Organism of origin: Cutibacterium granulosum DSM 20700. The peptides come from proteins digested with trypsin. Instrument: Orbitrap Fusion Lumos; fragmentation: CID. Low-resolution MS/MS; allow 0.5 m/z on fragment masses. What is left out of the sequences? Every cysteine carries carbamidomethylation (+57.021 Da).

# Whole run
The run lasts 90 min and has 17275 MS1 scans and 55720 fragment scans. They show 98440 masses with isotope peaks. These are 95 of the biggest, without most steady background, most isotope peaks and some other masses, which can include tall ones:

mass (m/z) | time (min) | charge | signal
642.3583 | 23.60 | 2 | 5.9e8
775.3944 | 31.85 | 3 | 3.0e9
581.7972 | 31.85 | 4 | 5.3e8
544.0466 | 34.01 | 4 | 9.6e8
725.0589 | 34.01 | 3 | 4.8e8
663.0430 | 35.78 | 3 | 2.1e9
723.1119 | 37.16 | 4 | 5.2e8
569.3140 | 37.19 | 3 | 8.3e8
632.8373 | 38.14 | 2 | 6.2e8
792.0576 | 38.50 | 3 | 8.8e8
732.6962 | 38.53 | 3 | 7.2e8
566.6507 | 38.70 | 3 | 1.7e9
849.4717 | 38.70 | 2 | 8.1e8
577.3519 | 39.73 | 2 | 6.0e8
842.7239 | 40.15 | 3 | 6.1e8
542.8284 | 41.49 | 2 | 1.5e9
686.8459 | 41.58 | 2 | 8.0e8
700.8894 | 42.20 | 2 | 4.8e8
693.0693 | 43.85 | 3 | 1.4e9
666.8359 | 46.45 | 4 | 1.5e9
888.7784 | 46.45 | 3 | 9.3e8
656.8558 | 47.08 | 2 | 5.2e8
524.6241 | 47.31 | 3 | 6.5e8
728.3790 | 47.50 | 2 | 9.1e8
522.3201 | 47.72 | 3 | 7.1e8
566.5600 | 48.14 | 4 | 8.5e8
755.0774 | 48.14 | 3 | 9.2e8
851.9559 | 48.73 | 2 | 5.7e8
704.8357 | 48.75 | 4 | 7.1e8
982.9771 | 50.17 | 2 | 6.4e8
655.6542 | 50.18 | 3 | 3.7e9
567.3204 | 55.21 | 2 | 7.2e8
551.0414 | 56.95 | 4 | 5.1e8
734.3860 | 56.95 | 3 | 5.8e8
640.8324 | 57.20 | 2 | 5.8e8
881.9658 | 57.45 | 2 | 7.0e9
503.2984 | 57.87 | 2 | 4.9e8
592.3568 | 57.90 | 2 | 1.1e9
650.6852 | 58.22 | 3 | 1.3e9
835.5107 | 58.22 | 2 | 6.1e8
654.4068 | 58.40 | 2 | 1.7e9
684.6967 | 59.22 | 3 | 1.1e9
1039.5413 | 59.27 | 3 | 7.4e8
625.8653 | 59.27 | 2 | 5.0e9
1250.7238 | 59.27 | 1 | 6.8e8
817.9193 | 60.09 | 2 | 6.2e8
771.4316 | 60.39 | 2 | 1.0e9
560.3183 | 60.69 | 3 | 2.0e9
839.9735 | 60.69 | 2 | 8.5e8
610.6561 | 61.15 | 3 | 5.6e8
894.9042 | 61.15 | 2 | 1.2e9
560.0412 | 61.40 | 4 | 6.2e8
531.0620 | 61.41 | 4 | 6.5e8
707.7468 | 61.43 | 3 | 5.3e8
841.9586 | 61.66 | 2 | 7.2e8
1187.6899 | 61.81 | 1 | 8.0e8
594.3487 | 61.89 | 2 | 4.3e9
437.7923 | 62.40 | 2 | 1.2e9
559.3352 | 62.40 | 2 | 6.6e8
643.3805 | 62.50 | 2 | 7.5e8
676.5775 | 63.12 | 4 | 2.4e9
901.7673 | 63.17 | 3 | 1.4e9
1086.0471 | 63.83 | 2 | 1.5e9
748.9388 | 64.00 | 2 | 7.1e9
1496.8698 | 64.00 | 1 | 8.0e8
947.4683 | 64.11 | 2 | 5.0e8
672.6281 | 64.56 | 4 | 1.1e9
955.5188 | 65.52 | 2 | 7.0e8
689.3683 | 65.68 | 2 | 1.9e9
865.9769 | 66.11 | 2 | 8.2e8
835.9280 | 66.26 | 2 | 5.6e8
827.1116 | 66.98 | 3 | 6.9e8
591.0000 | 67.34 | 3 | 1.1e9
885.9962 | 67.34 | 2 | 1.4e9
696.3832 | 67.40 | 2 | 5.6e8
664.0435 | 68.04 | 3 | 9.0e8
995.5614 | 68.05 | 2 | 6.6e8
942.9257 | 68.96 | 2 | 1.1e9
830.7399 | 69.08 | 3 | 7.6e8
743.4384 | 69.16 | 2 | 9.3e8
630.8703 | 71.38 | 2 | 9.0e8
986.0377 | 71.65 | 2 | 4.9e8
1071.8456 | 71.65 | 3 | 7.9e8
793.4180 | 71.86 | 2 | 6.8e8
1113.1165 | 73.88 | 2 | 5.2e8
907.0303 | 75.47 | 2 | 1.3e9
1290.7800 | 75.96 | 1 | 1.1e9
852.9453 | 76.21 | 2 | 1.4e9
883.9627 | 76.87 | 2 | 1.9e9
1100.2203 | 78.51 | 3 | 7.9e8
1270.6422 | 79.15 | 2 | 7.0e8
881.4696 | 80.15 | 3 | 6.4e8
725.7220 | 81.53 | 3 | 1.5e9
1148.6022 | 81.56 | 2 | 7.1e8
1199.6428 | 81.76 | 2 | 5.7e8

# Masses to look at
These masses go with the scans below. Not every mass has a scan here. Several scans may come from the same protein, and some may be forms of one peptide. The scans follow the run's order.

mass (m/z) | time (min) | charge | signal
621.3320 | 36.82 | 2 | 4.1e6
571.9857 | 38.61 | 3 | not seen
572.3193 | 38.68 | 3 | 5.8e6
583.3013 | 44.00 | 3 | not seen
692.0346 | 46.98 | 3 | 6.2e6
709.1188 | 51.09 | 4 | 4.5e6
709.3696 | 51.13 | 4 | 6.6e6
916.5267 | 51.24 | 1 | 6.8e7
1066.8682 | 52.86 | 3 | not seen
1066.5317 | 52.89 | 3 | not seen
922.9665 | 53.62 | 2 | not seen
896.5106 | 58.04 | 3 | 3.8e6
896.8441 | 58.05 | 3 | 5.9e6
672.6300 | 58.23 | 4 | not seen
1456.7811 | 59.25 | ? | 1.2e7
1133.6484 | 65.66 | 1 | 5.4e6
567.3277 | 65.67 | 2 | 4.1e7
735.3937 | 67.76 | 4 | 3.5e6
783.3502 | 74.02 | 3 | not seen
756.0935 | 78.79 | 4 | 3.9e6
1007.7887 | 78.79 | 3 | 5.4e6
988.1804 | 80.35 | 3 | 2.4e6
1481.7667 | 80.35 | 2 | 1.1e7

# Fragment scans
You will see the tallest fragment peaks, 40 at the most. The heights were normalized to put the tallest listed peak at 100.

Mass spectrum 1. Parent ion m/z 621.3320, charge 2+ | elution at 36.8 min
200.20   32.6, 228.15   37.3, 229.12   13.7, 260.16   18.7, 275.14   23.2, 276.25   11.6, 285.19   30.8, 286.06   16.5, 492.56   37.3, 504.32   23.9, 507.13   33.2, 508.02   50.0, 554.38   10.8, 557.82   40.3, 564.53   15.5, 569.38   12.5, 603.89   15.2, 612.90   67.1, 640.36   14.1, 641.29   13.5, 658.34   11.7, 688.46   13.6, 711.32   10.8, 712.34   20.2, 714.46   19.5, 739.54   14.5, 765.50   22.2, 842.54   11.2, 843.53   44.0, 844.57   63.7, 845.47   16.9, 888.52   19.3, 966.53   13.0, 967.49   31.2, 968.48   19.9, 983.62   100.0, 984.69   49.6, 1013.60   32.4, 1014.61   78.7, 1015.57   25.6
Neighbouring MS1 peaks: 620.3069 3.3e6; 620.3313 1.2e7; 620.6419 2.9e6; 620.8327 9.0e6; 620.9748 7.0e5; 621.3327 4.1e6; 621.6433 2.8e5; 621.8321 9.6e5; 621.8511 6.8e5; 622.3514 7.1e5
Plausible peptides: not identified

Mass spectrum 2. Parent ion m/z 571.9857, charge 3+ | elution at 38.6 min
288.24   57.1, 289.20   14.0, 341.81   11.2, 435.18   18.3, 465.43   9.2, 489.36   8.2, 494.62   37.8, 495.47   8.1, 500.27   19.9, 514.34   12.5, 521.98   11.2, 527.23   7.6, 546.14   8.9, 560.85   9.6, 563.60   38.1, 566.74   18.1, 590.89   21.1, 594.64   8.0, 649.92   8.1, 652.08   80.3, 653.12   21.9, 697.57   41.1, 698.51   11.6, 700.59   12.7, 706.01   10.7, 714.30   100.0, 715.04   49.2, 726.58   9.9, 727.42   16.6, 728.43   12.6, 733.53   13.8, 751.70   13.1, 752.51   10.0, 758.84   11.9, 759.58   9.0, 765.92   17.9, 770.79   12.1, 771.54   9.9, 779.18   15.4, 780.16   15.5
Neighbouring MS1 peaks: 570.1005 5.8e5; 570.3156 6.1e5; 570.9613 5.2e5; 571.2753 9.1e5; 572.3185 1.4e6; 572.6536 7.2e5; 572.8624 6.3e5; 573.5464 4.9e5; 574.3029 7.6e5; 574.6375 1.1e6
Plausible peptides:
#1 RQLEAEGLFRPELR, probability 0.99
Peak labels:
y2 288.24
y8++ 494.62
y4 514.34
b4 527.23
y10++ 594.64
b12++ 714.30
b6 727.42

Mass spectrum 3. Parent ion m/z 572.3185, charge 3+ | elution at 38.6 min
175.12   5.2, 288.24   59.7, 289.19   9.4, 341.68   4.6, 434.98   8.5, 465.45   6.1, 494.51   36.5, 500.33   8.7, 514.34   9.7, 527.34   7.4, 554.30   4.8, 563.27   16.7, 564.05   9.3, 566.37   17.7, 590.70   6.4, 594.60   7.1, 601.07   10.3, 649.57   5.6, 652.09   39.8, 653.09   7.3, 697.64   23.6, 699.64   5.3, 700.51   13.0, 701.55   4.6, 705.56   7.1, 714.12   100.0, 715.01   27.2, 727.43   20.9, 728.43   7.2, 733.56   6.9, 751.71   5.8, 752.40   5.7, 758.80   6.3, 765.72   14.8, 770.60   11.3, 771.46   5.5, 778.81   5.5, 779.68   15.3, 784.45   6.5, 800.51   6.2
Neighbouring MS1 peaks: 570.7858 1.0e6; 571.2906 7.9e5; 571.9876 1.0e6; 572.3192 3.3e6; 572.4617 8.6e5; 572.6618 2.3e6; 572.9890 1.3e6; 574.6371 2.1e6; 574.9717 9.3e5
Plausible peptides:
#1 RQLEAEGLFRPELR picked at isotope +1, probability 0.99
Peak labels:
y1 175.12
y2 288.24
y8++ 494.51
y4 514.34
b4 527.34
precursor-H2O+++ 566.37
y10++ 594.60
b10++ 601.07
b11++ 649.57
b12++ 714.12
b6 727.43
b6 M+1 728.43
b13++ or y13-H2O++ 770.60
y13++ 779.68
b7 784.45
y6-NH3 800.51

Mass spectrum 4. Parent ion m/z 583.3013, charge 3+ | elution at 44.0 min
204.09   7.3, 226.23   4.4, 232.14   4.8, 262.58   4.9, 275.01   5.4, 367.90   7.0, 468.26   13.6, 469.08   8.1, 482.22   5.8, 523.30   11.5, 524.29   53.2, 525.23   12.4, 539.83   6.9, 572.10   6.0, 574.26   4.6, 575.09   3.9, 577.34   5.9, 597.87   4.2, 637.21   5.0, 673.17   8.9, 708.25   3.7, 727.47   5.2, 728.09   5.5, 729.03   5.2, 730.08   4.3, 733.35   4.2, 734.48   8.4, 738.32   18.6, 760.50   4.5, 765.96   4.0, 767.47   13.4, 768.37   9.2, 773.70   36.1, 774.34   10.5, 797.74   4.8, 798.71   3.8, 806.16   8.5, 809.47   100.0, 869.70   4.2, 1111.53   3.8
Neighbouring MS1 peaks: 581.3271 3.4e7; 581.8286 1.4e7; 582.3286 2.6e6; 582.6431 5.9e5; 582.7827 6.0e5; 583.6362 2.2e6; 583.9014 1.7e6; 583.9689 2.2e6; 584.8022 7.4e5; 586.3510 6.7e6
Plausible peptides:
#1 HEGDVVAATTWIHVGR, probability 0.90
Peak labels:
y2 232.14
y4 468.26
b10-H2O++ 482.22
b6 637.21
b7 708.25
y6 767.47
y15++ 806.16
y10 1111.53

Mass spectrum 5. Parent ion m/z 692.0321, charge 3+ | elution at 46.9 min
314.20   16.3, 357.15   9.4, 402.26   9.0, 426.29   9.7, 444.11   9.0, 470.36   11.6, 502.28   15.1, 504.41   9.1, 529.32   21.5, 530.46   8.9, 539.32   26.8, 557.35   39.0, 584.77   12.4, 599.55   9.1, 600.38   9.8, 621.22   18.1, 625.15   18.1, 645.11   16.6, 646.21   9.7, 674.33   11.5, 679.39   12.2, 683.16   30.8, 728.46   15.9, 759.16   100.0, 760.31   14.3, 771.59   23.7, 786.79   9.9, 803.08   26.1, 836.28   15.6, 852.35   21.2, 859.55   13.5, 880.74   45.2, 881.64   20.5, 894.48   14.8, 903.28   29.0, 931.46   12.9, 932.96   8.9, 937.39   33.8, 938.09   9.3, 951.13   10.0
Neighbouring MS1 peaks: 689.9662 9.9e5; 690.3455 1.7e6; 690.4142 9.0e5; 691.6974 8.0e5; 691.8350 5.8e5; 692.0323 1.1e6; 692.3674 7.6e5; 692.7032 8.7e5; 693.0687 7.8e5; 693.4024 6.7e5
Plausible peptides:
#1 LRAEETALSNLMSRPVMR, probability 0.90
Peak labels:
b4 470.36
y4 502.28
b15+++ 557.35
y6-NH3 728.46
b7 771.59
b14++ 786.79
y14++ 803.08
y16++ 903.28

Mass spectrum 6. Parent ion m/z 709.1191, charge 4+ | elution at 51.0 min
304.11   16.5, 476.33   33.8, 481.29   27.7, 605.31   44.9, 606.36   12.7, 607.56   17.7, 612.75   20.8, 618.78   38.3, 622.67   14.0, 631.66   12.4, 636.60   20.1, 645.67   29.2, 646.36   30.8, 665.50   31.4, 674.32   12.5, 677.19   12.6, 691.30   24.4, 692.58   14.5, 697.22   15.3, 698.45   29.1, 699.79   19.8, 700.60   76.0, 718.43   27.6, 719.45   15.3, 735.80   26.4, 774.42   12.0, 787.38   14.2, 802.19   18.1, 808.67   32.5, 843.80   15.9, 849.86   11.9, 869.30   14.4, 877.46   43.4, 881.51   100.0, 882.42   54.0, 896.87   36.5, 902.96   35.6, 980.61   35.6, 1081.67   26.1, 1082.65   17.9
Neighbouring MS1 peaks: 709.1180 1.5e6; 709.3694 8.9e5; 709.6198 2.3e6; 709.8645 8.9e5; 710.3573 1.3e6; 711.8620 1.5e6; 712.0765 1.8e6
Plausible peptides:
#1 KGVEVVTGGRDDLAAFHTVYLETAER, probability 0.90
Peak labels:
y2 304.11
y4 476.33
y5 605.31
y5 M+1 606.36
b12++ 607.56
b18+++ 618.78
b14++ 699.79
y6 718.43
y6 M+1 719.45
b16++ 808.67
y7 881.51
y7 M+1 882.42
y8 980.61
y9 1081.67
y9 M+1 1082.65

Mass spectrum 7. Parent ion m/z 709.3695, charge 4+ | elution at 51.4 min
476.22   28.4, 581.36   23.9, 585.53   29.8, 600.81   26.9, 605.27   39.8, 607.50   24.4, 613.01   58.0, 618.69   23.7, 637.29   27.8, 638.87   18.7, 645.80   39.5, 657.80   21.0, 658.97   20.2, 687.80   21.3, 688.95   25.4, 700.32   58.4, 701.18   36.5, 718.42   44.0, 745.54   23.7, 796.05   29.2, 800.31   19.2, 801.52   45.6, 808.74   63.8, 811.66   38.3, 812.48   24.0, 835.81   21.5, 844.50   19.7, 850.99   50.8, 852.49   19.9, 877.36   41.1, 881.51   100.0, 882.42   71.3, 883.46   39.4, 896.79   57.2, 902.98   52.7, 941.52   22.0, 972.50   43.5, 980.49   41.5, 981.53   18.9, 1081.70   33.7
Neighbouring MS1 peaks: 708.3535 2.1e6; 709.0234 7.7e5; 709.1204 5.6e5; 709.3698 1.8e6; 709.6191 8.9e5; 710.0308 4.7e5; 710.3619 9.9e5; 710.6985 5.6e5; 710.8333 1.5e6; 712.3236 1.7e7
Plausible peptides:
#1 KGVEVVTGGRDDLAAFHTVYLETAER picked at isotope +1, probability 0.90
Peak labels:
y4 476.22
y5 605.27
b12++ 607.50
b18+++ 618.69
y18+++ 688.95
y6 718.42
y13-H2O++ 745.54
b16++ 808.74
b17++ 877.36
y7 881.51
y7 M+1 882.42
y8 980.49
y8 M+1 981.53
y9 1081.70

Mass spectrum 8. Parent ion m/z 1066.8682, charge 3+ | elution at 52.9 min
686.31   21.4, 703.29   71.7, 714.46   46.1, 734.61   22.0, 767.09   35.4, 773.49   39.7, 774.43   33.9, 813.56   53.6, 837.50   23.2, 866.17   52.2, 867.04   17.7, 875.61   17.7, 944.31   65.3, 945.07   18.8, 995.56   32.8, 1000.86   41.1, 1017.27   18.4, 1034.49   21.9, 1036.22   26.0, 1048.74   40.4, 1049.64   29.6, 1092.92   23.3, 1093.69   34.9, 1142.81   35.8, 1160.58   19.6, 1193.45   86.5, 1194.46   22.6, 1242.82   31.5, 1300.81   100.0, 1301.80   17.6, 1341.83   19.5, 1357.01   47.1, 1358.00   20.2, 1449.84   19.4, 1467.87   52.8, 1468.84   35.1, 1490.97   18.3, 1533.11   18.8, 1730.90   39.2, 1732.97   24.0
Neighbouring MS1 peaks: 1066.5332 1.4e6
Plausible peptides:
#1 LADGELDVTVNALRPTPSSTSPTTAPDKEQS picked at isotope +1, probability 0.90
#2 LADGELDVTVN[+0.9840]ALRPTPSSTSPTTAPDKEQS, probability 0.10
Peak labels for the first candidate:
y6 703.29
b7 714.46
b14++ 734.61
y15++ 767.09
y7 774.43
b8 813.56
y17++ 866.17
y8 875.61
y18++ 944.31
b10-H2O 995.56
y19++ 1000.86
y20++ 1036.22
y21++ 1092.92
y22++ 1142.81
y11 1160.58
y23++ 1193.45
y24++ 1242.82
y26++ 1357.01
y28++ or b14-H2O 1449.84
b14 1467.87
b14 M+1 1468.84
y17 1730.90

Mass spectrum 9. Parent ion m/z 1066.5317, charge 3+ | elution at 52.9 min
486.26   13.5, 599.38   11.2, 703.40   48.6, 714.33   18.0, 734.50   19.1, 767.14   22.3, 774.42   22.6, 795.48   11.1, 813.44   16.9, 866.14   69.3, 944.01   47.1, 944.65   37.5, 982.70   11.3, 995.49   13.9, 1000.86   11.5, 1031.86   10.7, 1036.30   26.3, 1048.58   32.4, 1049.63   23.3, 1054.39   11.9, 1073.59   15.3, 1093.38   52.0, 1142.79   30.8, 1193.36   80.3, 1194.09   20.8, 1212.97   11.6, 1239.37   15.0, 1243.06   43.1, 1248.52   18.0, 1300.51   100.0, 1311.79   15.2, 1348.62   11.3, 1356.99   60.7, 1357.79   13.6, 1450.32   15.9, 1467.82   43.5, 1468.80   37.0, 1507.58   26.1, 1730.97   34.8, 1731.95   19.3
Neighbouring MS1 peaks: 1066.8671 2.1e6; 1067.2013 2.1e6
Plausible peptides:
#1 LADGELDVTVNALRPTPSSTSPTTAPDKEQS, probability 0.99
Peak labels:
b5 486.26
b6 599.38
y6 703.40
b7 714.33
b14++ 734.50
y15++ 767.14
y7 774.42
b8-H2O 795.48
b8 813.44
y17++ 866.14
y18++ 944.01
b10-H2O 995.49
y19++ 1000.86
b30+++ 1031.86
y20++ 1036.30
y10 1073.59
y21++ 1093.38
y22++ 1142.79
y23++ 1193.36
b24++ 1212.97
b25-H2O++ 1239.37
y24++ 1243.06
b25++ 1248.52
y25++ 1300.51
b13 1311.79
y13 1348.62
y26++ 1356.99
b14 1467.82
b14 M+1 1468.80
y29++ 1507.58
y17 1730.97
y17 M+1 1731.95

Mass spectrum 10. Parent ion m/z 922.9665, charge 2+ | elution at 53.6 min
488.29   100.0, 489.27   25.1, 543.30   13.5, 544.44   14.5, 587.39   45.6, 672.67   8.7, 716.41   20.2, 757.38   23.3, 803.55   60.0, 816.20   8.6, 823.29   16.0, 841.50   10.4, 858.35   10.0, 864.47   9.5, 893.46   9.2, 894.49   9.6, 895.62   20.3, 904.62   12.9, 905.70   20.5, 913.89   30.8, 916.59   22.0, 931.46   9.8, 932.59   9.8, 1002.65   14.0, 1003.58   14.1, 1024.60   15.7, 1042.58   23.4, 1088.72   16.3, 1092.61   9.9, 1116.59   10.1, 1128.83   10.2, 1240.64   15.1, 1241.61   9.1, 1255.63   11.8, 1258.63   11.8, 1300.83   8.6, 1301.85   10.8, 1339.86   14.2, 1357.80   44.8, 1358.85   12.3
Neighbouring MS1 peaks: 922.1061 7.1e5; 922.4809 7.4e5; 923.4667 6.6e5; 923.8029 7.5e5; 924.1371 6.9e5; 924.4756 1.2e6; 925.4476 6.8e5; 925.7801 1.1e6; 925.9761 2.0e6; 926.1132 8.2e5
Plausible peptides:
#1 AAIADESVTALSEVPTDR, probability 0.90
Peak labels:
y4 488.29
y4 M+1 489.27
a6 543.30
y5 587.39
y6 716.41
b8 757.38
y7 803.55
b9 858.35
precursor-H2O++ 913.89
y8 916.59
b11-H2O 1024.60
b11 1042.58
y10 1088.72
b13-H2O 1240.64
b13-H2O M+1 1241.61
b13 1258.63
b14 1357.80
b14 M+1 1358.85

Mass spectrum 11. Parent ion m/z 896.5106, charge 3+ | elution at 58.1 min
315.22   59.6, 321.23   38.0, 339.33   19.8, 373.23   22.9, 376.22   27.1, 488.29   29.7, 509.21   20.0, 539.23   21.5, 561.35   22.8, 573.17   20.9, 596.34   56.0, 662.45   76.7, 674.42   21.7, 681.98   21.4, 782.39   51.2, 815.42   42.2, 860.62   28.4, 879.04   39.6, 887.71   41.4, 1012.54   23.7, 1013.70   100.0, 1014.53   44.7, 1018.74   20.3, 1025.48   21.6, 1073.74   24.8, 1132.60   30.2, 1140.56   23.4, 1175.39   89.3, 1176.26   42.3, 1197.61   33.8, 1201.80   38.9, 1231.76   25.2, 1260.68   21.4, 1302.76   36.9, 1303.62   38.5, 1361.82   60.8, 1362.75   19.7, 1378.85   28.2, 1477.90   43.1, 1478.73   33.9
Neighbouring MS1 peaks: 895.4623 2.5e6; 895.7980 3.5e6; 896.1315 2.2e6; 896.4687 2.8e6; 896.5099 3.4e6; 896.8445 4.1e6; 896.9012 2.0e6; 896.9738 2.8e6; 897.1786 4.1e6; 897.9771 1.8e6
Plausible peptides:
#1 KPLPLLPQGVGLITGADSDAQKDVVR, probability 0.90
Peak labels:
b3-H2O 321.23
b3 339.33
y3 373.23
y4 488.29
y9++ 509.21
b6 662.45
y7 815.42
b8 887.71
y20++ 1013.70
y10 1132.60
y23++ 1175.39
y24++ 1231.76
y12 1260.68
y13 1361.82
y13 M+1 1362.75

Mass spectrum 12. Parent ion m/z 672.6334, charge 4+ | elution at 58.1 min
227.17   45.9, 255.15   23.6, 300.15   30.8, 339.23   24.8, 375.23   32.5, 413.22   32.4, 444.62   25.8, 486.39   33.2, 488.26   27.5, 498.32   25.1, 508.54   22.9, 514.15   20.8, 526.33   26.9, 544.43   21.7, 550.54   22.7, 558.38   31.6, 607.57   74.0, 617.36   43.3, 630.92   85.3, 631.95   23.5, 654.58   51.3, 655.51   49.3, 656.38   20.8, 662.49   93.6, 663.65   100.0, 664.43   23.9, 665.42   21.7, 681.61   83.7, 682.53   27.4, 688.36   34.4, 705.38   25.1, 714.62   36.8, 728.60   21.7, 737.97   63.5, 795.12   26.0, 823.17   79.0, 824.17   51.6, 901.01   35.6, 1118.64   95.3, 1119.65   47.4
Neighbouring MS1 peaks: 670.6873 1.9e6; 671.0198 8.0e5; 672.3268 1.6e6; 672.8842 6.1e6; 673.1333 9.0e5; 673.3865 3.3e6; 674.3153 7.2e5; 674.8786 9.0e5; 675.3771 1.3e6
Same neutral mass as scan 11, in a different charge state and at about the same time. Recurring here: scan 11's b3, b6 and y4.
Plausible peptides:
#1 KPLPLLPQGVGLITGADSDAQKDVVR, probability 0.90
Peak labels:
b3 339.23
b8++ 444.62
y4 488.26
b12++ 607.57
y12++ 630.92
b6 662.49
y13++ 681.61
b14-H2O++ 705.38
b14++ 714.62
y14++ 737.97
y16++ 823.17
y18++ 901.01

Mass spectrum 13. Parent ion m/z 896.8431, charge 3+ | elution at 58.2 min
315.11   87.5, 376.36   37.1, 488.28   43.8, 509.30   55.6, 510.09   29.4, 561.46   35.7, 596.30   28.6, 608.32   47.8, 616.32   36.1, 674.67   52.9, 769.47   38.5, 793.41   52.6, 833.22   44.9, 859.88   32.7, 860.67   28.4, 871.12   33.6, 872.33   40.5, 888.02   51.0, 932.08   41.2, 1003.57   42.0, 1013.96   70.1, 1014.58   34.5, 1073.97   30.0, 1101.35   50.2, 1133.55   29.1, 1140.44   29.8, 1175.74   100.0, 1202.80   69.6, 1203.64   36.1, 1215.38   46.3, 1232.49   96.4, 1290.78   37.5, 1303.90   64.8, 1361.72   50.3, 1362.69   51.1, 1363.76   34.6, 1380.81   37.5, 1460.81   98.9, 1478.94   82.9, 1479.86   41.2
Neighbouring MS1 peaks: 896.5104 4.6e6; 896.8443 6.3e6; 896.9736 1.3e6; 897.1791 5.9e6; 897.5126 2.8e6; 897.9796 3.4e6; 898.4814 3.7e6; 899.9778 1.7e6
Plausible peptides:
#1 KPLPLLPQGVGLITGADSDAQKDVVR picked at isotope +1, probability 0.50
#2 KPLPLLPQGVGLITGADSDAQ[+0.9840]KDVVR, probability 0.25
#3 KPLPLLPQ[+0.9840]GVGLITGADSDAQKDVVR, probability 0.05
Peak labels for the first candidate:
y4 488.28
y9++ 509.30
y5 616.32
y17++ 872.33
y20++ 1013.96
y13 1361.72
y13 M+1 1362.69

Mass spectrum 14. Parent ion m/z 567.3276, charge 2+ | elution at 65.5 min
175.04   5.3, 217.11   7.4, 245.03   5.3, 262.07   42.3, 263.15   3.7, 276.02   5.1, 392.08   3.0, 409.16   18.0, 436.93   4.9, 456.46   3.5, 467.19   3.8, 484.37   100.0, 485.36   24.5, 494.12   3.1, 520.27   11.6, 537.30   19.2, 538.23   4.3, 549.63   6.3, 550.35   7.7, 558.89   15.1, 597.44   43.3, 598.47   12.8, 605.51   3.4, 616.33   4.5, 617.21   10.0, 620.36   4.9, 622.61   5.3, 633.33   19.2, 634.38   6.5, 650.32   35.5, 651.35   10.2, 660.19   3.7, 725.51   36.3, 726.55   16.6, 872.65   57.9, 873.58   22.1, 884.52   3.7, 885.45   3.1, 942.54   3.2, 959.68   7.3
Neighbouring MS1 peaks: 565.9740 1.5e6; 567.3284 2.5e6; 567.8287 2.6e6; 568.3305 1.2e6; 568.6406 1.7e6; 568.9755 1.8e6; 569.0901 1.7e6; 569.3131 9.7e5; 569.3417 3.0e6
Plausible peptides:
#1 FNFQLPLVR, probability 0.99
Peak labels:
y1 175.04
b2-NH3 245.03
b2 262.07
b3-NH3 392.08
b3 409.16
y7++ 436.93
y4 484.37
y4 M+1 485.36
b4-NH3 520.27
b4 537.30
b4 M+1 538.23
y5 597.44
y5 M+1 598.47
b5-NH3 633.33
b5-NH3 M+1 634.38
b5 650.32
b5 M+1 651.35
y6 725.51
y6 M+1 726.55
y7 872.65
y7 M+1 873.58
b8-NH3 942.54
b8 959.68

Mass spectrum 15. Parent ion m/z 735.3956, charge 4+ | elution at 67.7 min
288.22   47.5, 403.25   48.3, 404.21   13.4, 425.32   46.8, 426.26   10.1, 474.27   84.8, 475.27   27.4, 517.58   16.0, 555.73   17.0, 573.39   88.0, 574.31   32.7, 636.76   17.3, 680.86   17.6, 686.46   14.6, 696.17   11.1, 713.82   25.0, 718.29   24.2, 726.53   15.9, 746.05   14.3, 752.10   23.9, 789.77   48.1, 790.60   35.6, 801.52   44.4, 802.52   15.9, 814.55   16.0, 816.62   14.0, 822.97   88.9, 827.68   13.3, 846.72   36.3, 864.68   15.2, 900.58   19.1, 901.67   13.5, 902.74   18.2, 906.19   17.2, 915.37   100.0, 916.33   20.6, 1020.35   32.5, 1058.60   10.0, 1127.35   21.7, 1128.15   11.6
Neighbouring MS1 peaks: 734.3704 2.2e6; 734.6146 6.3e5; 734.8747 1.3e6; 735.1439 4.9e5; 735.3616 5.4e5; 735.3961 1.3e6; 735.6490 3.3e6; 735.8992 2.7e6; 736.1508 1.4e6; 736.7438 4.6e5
Plausible peptides:
#1 AVHAATTPVVSAIGHEADTPIVDLVADLR, probability 0.90
Peak labels:
y2 288.22
y3 403.25
y3 M+1 404.21
y4 474.27
y4 M+1 475.27
y5 573.39
y5 M+1 574.31
y6 686.46
b23+++ 752.10
b24+++ 789.77
y7 801.52
y7 M+1 802.52
b18++ 864.68
y8 900.58
y8 M+1 901.67
b19-H2O++ 906.19
b19++ 915.37
b21++ 1020.35
b23++ 1127.35

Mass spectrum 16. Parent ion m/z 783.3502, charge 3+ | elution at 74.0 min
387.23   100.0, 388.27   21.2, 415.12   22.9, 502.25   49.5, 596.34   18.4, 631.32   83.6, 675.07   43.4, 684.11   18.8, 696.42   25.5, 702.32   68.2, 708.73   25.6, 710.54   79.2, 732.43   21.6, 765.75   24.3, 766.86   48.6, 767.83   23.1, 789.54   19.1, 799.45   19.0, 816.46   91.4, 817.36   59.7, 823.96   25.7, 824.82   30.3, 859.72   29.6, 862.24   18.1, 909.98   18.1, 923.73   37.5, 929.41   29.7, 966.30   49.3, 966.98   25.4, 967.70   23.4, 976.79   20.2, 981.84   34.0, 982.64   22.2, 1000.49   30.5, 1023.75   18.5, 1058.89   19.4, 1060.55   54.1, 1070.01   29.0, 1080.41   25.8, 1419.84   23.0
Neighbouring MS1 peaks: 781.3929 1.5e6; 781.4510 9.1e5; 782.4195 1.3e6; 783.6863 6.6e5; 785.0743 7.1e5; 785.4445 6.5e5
Plausible peptides:
#1 PLEYFEHMWDALNAEDPDR, probability 0.90
Peak labels:
y3 387.23
y3 M+1 388.27
y4 502.25
y5 631.32
b10++ 675.07
y6 702.32
b11++ 710.54
b12++ 766.86
y7 816.46
y7 M+1 817.36
b13++ 823.96
b14++ 859.72
y15++ or b15++ 923.73
y8 929.41
b16++ 981.84
y9 1000.49

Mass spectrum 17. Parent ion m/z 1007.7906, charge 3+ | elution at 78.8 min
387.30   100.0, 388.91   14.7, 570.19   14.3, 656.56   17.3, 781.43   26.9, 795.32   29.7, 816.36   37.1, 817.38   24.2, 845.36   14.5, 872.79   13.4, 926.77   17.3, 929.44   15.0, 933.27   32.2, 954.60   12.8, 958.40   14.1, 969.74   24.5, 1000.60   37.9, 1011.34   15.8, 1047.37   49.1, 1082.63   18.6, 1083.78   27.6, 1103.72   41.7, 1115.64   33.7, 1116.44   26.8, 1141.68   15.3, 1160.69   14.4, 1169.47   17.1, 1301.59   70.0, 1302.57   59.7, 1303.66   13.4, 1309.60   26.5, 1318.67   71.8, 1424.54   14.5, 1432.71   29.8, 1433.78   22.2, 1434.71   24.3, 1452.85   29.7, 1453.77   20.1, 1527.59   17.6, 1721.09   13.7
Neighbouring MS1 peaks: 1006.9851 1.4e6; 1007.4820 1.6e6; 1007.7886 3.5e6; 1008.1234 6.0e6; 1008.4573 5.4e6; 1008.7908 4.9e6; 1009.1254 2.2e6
Relative to scan 16, this peptide measures about 673.32 Da heavier. The peaks in common include that scan's y3, y7, y8 and y9. Moved by the same mass, divided by the ion's charge: that scan's b10++ to 1011.34 (b16++ here), b11++ to 1047.37 (b17++ here), b12++ to 1103.72 (b18++ here), b13++ to 1160.69 (b19++ here).
Plausible peptides:
#1 DGFTPRPLEYFEHMWDALNAEDPDR, probability 0.90
Peak labels:
y3 387.30
b13++ 795.32
y7 816.36
y7 M+1 817.38
y8 929.44
y24+++ 969.74
y9 1000.60
b16++ 1011.34
b17++ 1047.37
b18++ 1103.72
y10 1115.64
b19++ 1160.69
y11 1301.59
y11 M+1 1302.57
b24++ 1424.54
y12 1432.71
y12 M+1 1433.78
b12-H2O 1434.71
b12 1452.85
b14 1721.09

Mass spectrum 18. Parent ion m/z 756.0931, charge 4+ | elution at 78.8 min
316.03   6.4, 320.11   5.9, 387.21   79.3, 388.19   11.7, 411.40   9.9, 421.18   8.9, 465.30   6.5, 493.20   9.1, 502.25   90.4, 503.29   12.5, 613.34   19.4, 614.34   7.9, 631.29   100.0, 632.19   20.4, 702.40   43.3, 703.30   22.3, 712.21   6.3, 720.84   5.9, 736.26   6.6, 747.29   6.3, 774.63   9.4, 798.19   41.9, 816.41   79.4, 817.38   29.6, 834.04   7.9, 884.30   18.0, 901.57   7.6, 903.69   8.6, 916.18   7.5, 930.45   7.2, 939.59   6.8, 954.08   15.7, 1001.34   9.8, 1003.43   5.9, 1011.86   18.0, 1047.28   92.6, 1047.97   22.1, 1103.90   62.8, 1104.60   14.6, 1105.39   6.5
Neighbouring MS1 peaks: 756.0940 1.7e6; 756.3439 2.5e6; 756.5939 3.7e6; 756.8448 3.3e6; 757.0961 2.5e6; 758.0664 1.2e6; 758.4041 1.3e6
The same neutral mass as scan 17, in a different charge state and at about the same time. Recurring here: scan 17's b17++, b18++, y3 and y7.
Plausible peptides:
#1 DGFTPRPLEYFEHMWDALNAEDPDR, probability 0.90
Peak labels:
b3 320.11
y3 387.21
y3 M+1 388.19
b4 421.18
y8++ 465.30
y4 502.25
y4 M+1 503.29
y5-H2O 613.34
y5 631.29
y5 M+1 632.19
y6 702.40
y6 M+1 703.30
y7 816.41
y7 M+1 817.38
y22+++ 901.57
b15++ 954.08
b16++ 1011.86
b17++ 1047.28
b18++ 1103.90

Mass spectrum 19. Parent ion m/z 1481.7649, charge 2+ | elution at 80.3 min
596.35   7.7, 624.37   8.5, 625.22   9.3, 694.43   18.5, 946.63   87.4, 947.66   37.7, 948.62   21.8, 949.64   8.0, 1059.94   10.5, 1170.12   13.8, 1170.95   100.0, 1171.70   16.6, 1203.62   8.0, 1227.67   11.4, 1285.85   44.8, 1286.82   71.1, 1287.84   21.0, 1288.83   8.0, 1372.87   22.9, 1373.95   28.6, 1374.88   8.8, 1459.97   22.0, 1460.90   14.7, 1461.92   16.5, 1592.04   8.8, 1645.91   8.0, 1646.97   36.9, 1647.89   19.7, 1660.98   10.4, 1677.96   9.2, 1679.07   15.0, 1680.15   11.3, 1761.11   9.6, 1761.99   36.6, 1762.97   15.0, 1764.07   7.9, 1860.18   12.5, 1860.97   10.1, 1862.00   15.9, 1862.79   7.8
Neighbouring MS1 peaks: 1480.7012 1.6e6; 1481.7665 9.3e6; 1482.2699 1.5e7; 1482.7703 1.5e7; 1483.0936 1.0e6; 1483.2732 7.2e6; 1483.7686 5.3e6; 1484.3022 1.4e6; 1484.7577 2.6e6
Plausible peptides:
#1 YLAYLPEGPVVDWSSPELPEFLTALR, probability 0.90
Peak labels:
a5 596.35
b5 624.37
y8 946.63
y8 M+1 947.66
y9 1059.94
y21++ 1170.12
y10-NH3 1171.70
y11 1285.85
y12 1372.87
y13 1459.97
y13 M+1 1460.90
y14 1645.91
b15 1677.96
y15 1761.11
y16 1860.18

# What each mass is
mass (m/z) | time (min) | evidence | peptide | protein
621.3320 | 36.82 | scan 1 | unassigned | -
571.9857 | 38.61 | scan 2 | RQLEAEGLFRPELR | xseA
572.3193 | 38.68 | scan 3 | RQLEAEGLFRPELR picked at isotope +1 | xseA
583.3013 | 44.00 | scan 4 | HEGDVVAATTWIHVGR | Peptidoglycan bridge formation protein FemAB (A0A9X5LTG2)
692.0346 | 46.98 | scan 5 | LRAEETALSNLMSRPVMR | xseA
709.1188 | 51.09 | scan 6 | KGVEVVTGGRDDLAAFHTVYLETAER | Peptidoglycan bridge formation protein FemAB (A0A9X5LTG2)
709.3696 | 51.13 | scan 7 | KGVEVVTGGRDDLAAFHTVYLETAER picked at isotope +1 | Peptidoglycan bridge formation protein FemAB (A0A9X5LTG2)
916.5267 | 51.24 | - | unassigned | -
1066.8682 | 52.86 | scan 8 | LADGELDVTVNALRPTPSSTSPTTAPDKEQS picked at isotope +1 | xseA
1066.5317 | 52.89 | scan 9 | LADGELDVTVNALRPTPSSTSPTTAPDKEQS | xseA
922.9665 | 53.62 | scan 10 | AAIADESVTALSEVPTDR | Peptidoglycan bridge formation protein FemAB (A0A9X5LTG2)
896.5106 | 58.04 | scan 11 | KPLPLLPQGVGLITGADSDAQKDVVR | xseA
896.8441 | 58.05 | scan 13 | KPLPLLPQGVGLITGADSDAQKDVVR picked at isotope +1 (modification uncertain) | xseA
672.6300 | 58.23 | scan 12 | KPLPLLPQGVGLITGADSDAQKDVVR | xseA
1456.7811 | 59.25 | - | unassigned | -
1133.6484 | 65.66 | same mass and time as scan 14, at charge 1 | FNFQLPLVR | Peptidoglycan bridge formation protein FemAB (A0A9X5LTG2)
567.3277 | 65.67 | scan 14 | FNFQLPLVR | Peptidoglycan bridge formation protein FemAB (A0A9X5LTG2)
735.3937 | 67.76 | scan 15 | AVHAATTPVVSAIGHEADTPIVDLVADLR | xseA
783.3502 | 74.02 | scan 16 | PLEYFEHMWDALNAEDPDR | Peptidoglycan bridge formation protein FemAB (A0A9X5LTG2)
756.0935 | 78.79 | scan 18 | DGFTPRPLEYFEHMWDALNAEDPDR | Peptidoglycan bridge formation protein FemAB (A0A9X5LTG2)
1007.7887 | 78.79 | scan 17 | DGFTPRPLEYFEHMWDALNAEDPDR | Peptidoglycan bridge formation protein FemAB (A0A9X5LTG2)
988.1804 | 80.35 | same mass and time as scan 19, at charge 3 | YLAYLPEGPVVDWSSPELPEFLTALR | Peptidoglycan bridge formation protein FemAB (A0A9X5LTG2)
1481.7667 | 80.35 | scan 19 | YLAYLPEGPVVDWSSPELPEFLTALR | Peptidoglycan bridge formation protein FemAB (A0A9X5LTG2)

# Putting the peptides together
- Scans 2, 3, 5, 8, 9, 11, 12, 13 and 15: 5 peptides of Exodeoxyribonuclease 7 large subunit (xseA, U1F9F7). These scans cover residues 123-162, 228-256, 293-310 and 392-422 of its 422 residues.
- Scans 4, 6, 7, 10, 14, 16, 17, 18 and 19: 7 peptides of Peptidoglycan bridge formation protein FemAB (L860_07100, A0A9X5LTG2). These scans cover residues 64-89, 118-135, 168-176, 208-258 and 266-281 of its 376 residues.